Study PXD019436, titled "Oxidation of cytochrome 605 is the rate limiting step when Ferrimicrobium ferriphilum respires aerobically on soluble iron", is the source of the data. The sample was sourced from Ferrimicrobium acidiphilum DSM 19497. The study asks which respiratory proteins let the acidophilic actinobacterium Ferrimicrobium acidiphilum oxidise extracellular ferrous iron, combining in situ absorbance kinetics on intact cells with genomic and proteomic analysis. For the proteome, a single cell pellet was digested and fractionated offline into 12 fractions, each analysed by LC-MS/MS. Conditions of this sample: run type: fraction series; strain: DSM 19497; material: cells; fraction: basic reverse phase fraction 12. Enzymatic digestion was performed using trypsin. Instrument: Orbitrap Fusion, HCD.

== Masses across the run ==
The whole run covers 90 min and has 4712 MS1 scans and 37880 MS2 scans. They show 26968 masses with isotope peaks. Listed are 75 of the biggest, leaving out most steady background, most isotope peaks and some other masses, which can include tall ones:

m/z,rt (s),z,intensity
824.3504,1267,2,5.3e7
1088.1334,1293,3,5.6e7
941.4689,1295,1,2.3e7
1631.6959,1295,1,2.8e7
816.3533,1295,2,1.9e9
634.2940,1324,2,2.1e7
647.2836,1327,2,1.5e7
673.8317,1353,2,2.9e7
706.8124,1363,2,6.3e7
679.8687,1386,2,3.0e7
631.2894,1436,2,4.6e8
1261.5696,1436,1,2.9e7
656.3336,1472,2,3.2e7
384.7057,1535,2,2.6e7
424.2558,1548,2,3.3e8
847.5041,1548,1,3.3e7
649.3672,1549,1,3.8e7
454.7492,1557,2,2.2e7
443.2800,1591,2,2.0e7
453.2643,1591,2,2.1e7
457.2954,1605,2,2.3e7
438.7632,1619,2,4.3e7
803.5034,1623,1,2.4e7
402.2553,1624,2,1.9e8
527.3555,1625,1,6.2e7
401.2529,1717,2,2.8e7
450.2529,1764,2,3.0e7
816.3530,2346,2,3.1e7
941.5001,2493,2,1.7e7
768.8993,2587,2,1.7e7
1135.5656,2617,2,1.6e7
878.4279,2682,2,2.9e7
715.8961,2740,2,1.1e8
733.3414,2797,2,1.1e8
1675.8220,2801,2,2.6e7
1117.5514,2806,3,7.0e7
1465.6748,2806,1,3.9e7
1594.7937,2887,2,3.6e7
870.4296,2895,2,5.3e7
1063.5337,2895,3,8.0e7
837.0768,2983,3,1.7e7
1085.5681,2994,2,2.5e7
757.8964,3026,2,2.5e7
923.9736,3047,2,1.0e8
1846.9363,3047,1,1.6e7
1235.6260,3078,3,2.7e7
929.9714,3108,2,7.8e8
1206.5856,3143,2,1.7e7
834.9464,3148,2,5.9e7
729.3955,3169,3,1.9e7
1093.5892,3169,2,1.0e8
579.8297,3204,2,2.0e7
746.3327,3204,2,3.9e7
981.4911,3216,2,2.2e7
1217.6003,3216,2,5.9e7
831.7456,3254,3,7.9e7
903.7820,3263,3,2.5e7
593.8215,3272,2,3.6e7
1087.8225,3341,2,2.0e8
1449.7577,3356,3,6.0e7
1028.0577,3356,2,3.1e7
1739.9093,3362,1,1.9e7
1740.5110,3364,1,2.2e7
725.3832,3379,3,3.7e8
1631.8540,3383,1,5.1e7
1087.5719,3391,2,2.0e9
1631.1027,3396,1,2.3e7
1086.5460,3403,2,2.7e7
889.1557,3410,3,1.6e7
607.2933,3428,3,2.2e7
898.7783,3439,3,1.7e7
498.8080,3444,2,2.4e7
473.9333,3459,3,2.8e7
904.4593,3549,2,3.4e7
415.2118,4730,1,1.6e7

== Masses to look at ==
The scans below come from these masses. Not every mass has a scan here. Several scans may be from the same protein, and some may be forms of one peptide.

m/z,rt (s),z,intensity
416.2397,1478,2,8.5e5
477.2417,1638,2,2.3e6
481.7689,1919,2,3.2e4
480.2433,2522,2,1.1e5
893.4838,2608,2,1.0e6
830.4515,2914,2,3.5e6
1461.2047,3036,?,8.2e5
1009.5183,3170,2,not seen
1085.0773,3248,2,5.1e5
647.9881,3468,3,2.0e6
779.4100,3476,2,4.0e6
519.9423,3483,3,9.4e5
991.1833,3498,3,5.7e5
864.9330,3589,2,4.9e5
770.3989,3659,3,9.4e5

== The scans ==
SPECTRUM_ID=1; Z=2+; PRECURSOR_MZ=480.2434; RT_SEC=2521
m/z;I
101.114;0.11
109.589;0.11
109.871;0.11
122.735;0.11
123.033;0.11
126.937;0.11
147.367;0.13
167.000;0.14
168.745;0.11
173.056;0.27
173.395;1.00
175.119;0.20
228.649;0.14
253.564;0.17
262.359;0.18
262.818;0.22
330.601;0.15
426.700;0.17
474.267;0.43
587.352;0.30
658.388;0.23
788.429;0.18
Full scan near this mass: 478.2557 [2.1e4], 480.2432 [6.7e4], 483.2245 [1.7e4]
Peak labels:
474.267  y4
587.352  y5
173.056  b2
658.388  y6
175.119  y1
Proposed peptides:
* GDEALEAVR - confident, 99%
Source protein: Putative transcriptional regulatory protein pdtaR (pdtaR, A0A0D8FS13)

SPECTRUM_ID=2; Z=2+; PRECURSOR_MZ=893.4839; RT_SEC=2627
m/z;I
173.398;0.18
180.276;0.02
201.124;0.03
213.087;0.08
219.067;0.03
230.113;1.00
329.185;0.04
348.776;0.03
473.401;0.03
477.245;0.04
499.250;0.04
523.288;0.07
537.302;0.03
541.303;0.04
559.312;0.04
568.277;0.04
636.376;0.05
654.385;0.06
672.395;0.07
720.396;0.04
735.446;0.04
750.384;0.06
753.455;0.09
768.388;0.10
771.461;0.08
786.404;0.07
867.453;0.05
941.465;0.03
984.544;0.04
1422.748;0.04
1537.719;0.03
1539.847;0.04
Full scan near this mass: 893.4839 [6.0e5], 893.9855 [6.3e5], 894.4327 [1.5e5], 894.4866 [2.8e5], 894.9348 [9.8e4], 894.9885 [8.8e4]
Peak labels: no ion series assigned
Proposed peptides: unidentified

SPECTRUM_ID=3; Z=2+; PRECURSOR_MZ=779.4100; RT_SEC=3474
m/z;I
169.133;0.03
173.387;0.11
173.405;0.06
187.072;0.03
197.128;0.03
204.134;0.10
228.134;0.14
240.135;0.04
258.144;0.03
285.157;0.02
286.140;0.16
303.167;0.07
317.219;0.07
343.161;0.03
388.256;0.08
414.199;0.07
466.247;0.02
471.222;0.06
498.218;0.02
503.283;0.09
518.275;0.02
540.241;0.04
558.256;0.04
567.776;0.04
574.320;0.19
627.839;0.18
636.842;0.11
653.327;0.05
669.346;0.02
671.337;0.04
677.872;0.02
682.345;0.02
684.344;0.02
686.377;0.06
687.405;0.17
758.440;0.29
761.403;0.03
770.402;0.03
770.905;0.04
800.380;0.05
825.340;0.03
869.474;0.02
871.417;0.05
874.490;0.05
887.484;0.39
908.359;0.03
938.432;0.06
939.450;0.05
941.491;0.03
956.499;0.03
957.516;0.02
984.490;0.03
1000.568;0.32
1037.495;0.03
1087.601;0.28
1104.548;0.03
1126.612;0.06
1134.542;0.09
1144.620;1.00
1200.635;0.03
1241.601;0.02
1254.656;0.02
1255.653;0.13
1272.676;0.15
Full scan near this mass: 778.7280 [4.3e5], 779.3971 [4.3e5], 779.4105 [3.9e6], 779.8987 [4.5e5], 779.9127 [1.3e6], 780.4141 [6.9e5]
Peak labels:
1144.620  y12
887.484  y9
1000.568  y10
758.440  y8
1087.601  y11
574.320  y6
627.839  y13-H2O++
687.405  y7
286.140  b3
1272.676  y13
228.134  int. VQ
1255.653  y13-NH3
636.842  y13++
204.134  y2
503.283  y5
388.256  y4
317.219  y3
414.199  b4
686.377  y14++
471.222  b5
1126.612  y12-H2O
800.380  b8
871.417  b9
653.327  b7-H2O
770.905  precursor-H2O++ iso1
671.337  b7
558.256  b6
540.241  b6-H2O
343.161  int. DVQ
258.144  a3
187.072  b2
770.402  precursor-H2O++
285.157  int. VQG
869.474  y9-H2O
1241.601  b13
Proposed peptides:
* ADVQGSLEALADALGK - confident, 99%
Source protein: Translation initiation factor IF-2 (infB, A0A0D8FYI4)

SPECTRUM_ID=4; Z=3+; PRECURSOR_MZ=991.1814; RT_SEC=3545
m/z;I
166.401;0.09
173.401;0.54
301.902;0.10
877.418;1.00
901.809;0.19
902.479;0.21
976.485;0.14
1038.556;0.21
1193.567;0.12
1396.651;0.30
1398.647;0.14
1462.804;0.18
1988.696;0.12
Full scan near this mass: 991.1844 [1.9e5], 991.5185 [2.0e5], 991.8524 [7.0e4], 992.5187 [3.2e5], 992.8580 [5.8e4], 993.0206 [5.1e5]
Peak labels:
877.418  y8
1396.651  y13
1038.556  b11
976.485  y9
Proposed peptides:
* GNKVDIAGPSVPVQVLGFSEVPSAGDQFR as its M+1 isotope - possible, 50%
* GNKVDIAGPSVPVQ(deam)VLGFSEVPSAGDQFR - unlikely, 5%
Source protein: Translation initiation factor IF-2 (infB, A0A0D8FYI4), if the peptide is right

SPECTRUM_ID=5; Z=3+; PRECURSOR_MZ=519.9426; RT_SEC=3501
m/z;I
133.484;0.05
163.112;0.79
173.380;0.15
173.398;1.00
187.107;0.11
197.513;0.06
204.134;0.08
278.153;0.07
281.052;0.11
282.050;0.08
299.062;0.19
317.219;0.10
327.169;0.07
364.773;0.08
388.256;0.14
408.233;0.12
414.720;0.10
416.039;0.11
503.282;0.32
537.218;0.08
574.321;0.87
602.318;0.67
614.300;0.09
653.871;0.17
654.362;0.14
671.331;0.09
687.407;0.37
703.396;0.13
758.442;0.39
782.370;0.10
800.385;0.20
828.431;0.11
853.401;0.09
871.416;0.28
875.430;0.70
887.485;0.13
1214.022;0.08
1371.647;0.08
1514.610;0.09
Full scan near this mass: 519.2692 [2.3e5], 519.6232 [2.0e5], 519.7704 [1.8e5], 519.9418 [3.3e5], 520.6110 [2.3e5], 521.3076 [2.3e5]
Same neutral mass as scan 3, in a different charge state and at about the same time. The peaks in common include scan 3's y2, y3, y4, y5, y6, y7, y8 and y9.
Peak labels:
574.321  y6
758.442  y8
687.407  y7
503.282  y5
871.416  b9
800.385  b8
388.256  y4
887.485  y9
187.107  y2-NH3
317.219  y3
782.370  b8-H2O
853.401  b9-H2O
671.331  b7
204.134  y2
Proposed peptides:
* ADVQGSLEALADALGK - confident, 99%
Source protein: Translation initiation factor IF-2 (infB, A0A0D8FYI4)

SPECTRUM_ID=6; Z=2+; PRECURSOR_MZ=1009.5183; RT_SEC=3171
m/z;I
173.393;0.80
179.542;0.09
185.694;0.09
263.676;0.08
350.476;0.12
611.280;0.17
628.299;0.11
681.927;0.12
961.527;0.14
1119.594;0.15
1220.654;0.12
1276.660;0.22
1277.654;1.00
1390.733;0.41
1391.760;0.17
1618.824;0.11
Peak labels:
1277.654  y13
1390.733  y14
611.280  b7-NH3
1119.594  y11
961.527  y9
628.299  b7
Proposed peptides:
* SGANANLIGTSASLN(deam)GVFAPR - possible, 45%
Source protein: Uncharacterized protein (FEAC_22360, A0A0D8FUV7), if the peptide is right

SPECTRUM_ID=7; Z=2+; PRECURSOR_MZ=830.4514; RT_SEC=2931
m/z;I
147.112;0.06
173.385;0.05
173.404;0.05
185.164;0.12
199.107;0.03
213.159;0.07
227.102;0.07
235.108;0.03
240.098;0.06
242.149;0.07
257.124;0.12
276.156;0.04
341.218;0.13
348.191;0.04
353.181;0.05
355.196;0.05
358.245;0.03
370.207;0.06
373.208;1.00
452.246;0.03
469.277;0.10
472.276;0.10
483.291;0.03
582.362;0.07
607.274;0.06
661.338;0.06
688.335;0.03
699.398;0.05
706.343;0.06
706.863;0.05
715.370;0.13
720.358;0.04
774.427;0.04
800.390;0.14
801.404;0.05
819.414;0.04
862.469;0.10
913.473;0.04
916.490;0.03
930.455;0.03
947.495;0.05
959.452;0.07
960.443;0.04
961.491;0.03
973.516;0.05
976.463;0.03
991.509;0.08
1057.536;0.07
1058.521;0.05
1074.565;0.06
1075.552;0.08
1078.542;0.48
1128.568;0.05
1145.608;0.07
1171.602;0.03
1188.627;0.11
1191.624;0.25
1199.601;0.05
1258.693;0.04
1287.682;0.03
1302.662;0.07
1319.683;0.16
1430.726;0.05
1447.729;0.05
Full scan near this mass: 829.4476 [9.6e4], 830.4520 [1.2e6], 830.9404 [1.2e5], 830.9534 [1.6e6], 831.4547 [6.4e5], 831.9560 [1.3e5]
Peak labels:
373.208  y3
1078.542  y9
1191.624  y10
1319.683  y11
715.370  y12-H2O++
341.218  b3
185.164  a2
257.124  int. QQ
1188.627  b10
862.469  y7
472.276  y4
469.277  b4
991.509  y8
1075.552  b9
1302.662  y11-NH3
227.102  int. PE
582.362  b5
213.159  b2
1057.536  b9-H2O
242.149  int. LQ
147.112  y1
370.207  int. LQQ
1430.726  y12-NH3
1058.521  b9-NH3
699.398  y6
1447.729  y12
355.196  y3-H2O
276.156  y2
1171.602  b10-NH3
1287.682  b11
961.491  b8
483.291  int. LQQL
199.107  int. PE-CO
452.246  b4-NH3
Proposed peptides:
* VLQQLSEYNLVPEK - confident, 99%
Source protein: Translation initiation factor IF-2 (infB, A0A0D8FYI4)

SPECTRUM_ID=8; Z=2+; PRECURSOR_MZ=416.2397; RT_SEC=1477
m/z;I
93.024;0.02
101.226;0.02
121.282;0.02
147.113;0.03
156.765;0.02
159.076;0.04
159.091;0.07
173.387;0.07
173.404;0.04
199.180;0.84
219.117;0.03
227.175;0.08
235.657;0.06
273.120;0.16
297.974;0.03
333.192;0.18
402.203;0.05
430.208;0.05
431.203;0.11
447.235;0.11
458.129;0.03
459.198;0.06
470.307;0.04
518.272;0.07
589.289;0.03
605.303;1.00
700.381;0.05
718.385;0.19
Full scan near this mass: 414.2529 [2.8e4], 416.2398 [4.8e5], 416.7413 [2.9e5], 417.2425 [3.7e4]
Peak labels:
605.303  y5
199.180  a2
718.385  y6
333.192  y2
273.120  int. SAN
447.235  y3
227.175  b2
159.091  imm. W
518.272  y4
459.198  int. SANW
430.208  y3-NH3
700.381  y6-H2O
159.076  int. SA
147.113  y1
Proposed peptides:
* LISANWK - confident, 99%
Source protein: Triosephosphate isomerase (tpiA, A0A0D8FUA2)

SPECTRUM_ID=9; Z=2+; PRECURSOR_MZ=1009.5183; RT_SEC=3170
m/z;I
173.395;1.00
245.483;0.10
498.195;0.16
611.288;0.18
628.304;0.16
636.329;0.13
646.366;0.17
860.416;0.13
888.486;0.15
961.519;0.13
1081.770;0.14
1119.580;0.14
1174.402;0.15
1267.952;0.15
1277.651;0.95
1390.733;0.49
Peak labels:
1277.651  y13
1390.733  y14
646.366  y6
498.195  b6-NH3
628.304  b7
1119.580  y11
961.519  y9
Proposed peptides:
* SGANANLIGTSASLN(deam)GVFAPR - probable, 85%
Source protein: Uncharacterized protein (FEAC_22360, A0A0D8FUV7)

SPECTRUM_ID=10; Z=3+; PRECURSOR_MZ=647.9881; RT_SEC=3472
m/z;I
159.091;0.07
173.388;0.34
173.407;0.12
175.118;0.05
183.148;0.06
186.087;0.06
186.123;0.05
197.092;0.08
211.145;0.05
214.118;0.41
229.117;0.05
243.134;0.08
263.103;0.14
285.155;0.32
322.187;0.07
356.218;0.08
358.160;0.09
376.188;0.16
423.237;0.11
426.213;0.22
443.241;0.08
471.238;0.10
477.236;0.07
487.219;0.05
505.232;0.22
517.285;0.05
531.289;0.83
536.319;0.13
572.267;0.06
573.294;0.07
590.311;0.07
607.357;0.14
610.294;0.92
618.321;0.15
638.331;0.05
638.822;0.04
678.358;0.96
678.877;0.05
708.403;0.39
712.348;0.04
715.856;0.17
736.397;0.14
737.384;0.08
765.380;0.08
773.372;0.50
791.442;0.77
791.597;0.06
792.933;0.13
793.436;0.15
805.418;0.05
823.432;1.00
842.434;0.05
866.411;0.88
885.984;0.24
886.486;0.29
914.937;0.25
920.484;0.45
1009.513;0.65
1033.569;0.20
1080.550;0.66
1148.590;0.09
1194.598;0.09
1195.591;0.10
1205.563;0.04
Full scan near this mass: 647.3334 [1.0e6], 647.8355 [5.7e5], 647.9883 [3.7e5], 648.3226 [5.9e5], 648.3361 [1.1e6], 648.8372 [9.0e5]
Peak labels:
610.294  y15+++
866.411  y14++
773.372  y13++
914.937  y15++
715.856  y12++
159.091  imm. W
572.267  y5-NH3
183.148  a2
211.145  b2
175.118  y1
Proposed peptides:
* LPWDSLRPEQMSPTER - probable, 90%
Source protein: p-aminobenzoate N-oxygenase AurF (FEAC_14740, A0A0D8FUP8)
Probable co-eluting peptide: VNAWDTALTFR (2+, m/z 647.33): b2 214.118, b3 285.155, y2 322.187, y3 423.237, b4 471.238, y4 536.319, y5 607.357, y6 708.403, y7 823.432, y8 1009.513, y9 1080.550, y10 1194.598

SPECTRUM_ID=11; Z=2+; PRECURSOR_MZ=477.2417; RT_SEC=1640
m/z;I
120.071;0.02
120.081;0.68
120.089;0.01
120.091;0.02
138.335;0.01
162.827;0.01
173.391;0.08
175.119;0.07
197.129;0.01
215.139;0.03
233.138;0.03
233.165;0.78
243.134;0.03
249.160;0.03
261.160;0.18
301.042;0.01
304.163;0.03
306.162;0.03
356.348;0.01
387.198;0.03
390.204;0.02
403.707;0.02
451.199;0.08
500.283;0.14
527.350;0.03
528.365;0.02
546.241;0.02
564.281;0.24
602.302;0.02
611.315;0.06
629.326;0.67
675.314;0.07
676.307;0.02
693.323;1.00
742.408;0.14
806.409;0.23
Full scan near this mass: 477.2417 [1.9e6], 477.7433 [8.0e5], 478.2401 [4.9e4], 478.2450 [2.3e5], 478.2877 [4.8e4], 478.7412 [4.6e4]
Peak labels:
693.323  y5
233.165  a2
120.081  imm. F
629.326  y5-CH4SO
564.281  y4
806.409  y6
261.160  b2
500.283  y4-CH4SO
742.408  y6-CH4SO
451.199  y3
675.314  y5-H2O
175.119  y1
304.163  y2
243.134  int. LE
387.198  y3-CH4SO
215.139  int. LE-CO
403.707  y6++
390.204  b3
Proposed peptides:
* FLELM(ox)ER - confident, 99%
Source protein: Large ribosomal subunit protein uL13 (rplM, A0A0D8FX70)

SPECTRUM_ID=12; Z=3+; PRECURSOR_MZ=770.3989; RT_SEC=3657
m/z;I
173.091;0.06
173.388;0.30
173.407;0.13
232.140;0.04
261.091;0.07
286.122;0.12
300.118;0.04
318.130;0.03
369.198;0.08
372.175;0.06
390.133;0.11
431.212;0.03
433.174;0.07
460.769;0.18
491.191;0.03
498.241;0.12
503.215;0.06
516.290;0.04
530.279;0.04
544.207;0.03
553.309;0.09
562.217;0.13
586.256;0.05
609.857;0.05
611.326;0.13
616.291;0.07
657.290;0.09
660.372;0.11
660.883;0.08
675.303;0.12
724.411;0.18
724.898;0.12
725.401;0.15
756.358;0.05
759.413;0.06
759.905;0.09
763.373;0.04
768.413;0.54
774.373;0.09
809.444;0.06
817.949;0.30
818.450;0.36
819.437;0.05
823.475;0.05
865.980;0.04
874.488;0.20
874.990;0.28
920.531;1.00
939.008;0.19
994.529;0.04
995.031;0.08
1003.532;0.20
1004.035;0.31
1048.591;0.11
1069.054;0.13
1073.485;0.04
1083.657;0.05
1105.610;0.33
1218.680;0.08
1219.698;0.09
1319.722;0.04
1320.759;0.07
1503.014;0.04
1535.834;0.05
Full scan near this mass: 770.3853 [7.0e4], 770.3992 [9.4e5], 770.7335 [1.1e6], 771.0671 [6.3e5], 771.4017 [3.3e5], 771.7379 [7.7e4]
Peak labels:
920.531  y8
768.413  y14++
818.450  y15++ iso1
1105.610  y10
1004.035  y18++ iso1
817.949  y15++
874.990  y16++ iso1
874.488  y16++
1003.532  y18++
939.008  y17++
724.411  y6
460.769  y8++
725.401  y13++ iso1
1069.054  y19++
611.326  y5
562.217  b5
286.122  b3-H2O
675.303  b6
498.241  y4
724.898  y13++
390.133  int. MEE
660.372  y12++
1048.591  y9
774.373  b7
553.309  y10++
657.290  b6-H2O
759.905  y14-NH3++
369.198  y3
995.031  y18-NH3++
1218.680  y11
261.091  int. ME
433.174  b4
503.215  int. MEEL
372.175  int. EEL
173.091  b2
759.413  y14-H2O++
809.444  y15-NH3++
609.857  y11++
1535.834  y14
823.475  y7
756.358  b7-H2O
300.118  int. SET-H2O
232.140  y2
865.980  y16-NH3++
994.529  y18-H2O++
1073.485  b10-H2O
516.290  y9-NH3++
431.212  int. SETL
544.207  b5-H2O
318.130  int. SET
Proposed peptides:
* ATMEELVSETLGQPVLLEHGR - confident, 99%
Source protein: Lysine--tRNA ligase (lysS, A0A0D8FV51)

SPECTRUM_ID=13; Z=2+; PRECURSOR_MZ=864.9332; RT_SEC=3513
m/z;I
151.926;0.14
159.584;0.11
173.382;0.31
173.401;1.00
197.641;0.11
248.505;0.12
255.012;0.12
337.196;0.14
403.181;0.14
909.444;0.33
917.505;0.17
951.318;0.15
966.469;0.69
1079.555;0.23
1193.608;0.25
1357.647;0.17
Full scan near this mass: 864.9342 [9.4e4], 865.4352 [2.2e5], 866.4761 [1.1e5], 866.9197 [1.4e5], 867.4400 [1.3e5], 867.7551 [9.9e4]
Peak labels:
966.469  y8
909.444  y7
1193.608  y10
1079.555  y9
Proposed peptides:
* GLTTYNLGPFEFVDR - probable, 90%
Source protein: 2,3,4,5-tetrahydropyridine-2,6-dicarboxylate N-succinyltransferase (dapD, A0A0D8FWR3)

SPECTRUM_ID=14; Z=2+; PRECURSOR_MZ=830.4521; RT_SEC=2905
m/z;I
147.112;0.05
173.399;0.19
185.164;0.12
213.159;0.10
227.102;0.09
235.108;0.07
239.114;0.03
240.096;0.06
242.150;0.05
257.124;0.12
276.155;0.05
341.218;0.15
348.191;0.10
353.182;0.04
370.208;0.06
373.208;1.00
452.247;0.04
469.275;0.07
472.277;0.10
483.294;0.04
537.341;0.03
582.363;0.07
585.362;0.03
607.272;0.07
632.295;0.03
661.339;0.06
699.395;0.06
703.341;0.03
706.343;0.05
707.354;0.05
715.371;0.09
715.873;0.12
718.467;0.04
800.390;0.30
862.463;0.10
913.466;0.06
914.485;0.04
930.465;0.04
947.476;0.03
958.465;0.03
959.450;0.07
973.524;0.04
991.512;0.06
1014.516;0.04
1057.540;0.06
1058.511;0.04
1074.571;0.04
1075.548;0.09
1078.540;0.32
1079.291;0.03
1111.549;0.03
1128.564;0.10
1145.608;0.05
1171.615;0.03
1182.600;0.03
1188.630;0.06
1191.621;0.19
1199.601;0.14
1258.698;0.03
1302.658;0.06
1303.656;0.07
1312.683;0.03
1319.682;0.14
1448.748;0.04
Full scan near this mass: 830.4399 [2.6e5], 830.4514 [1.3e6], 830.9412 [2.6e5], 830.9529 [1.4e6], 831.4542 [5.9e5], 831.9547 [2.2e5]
The same precursor as scan 7 and at about the same time. Shared peaks include scan 7's y3, y4, y6, y7, y8, y9, y10 and y11.
Peak labels:
373.208  y3
1078.540  y9
1191.621  y10
341.218  b3
1319.682  y11
185.164  a2
715.873  y12-NH3++
257.124  int. QQ
862.463  y7
472.277  y4
213.159  b2
715.371  y12-H2O++
1075.548  b9
227.102  int. PE
469.275  b4
582.363  b5
1303.656  y11-NH3 iso1
370.208  int. LQQ
1188.630  b10
991.512  y8
1302.658  y11-NH3
699.395  y6
1057.540  b9-H2O
242.150  int. LQ
276.155  y2
147.112  y1
1058.511  b9-NH3
452.247  b4-NH3
483.294  int. LQQL
585.362  y5
1171.615  b10-NH3
Proposed peptides:
* VLQQLSEYNLVPEK - confident, 99%
Source protein: Translation initiation factor IF-2 (infB, A0A0D8FYI4)
Probable co-eluting peptide: YALIANTLPAPTGSDR (2+, m/z 830.44): b2 235.108, b3 348.191, y6 632.295, y7 703.341, y8 800.390, y10 1014.516, y11 1128.564, y12 1199.601, y13 1312.683

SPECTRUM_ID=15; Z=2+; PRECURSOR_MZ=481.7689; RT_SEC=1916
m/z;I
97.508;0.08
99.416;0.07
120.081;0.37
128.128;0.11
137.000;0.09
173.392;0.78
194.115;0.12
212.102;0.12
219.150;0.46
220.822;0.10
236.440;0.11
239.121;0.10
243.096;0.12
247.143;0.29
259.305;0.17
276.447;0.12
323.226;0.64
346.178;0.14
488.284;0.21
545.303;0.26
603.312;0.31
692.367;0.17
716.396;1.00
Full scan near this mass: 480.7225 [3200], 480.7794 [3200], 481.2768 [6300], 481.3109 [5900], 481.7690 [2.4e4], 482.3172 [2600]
Peak labels:
716.396  y6
219.150  a2
120.081  imm. F
603.312  y5
247.143  b2
488.284  y4
Proposed peptides:
* FVLDLAER - probable, 90%
Source protein: Hydroxyacylglutathione hydrolase (gloB3, A0A0D8FSA8)

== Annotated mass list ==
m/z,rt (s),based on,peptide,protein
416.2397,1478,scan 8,LISANWK,tpiA
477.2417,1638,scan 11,FLELM(ox)ER,rplM
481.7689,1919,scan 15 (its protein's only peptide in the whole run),FVLDLAER,gloB3 (rests on one peptide)
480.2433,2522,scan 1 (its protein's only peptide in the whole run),GDEALEAVR,pdtaR (rests on one peptide)
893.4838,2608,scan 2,unlabelled,-
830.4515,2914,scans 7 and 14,VLQQLSEYNLVPEK,infB
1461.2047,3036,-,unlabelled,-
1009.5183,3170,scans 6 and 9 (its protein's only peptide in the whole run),SGANANLIGTSASLN(deam)GVFAPR,Uncharacterized protein (A0A0D8FUV7) (rests on one peptide)
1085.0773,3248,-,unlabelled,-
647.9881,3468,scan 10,LPWDSLRPEQMSPTER,p-aminobenzoate N-oxygenase AurF (A0A0D8FUP8)
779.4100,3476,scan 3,ADVQGSLEALADALGK,infB
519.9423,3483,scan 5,ADVQGSLEALADALGK,infB
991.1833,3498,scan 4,GNKVDIAGPSVPVQVLGFSEVPSAGDQFR as its M+1 isotope (uncertain),"infB, if the peptide is right"
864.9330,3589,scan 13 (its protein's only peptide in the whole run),GLTTYNLGPFEFVDR,dapD (rests on one peptide)
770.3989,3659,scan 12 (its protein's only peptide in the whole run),ATMEELVSETLGQPVLLEHGR,lysS (rests on one peptide)

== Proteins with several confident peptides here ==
- Scans 3, 5, 7 and 14: 2 peptides of Translation initiation factor IF-2 (infB, A0A0D8FYI4). These scans cover residues 537-550 and 726-741 of its 919 residues. Scan 4 may belong here too.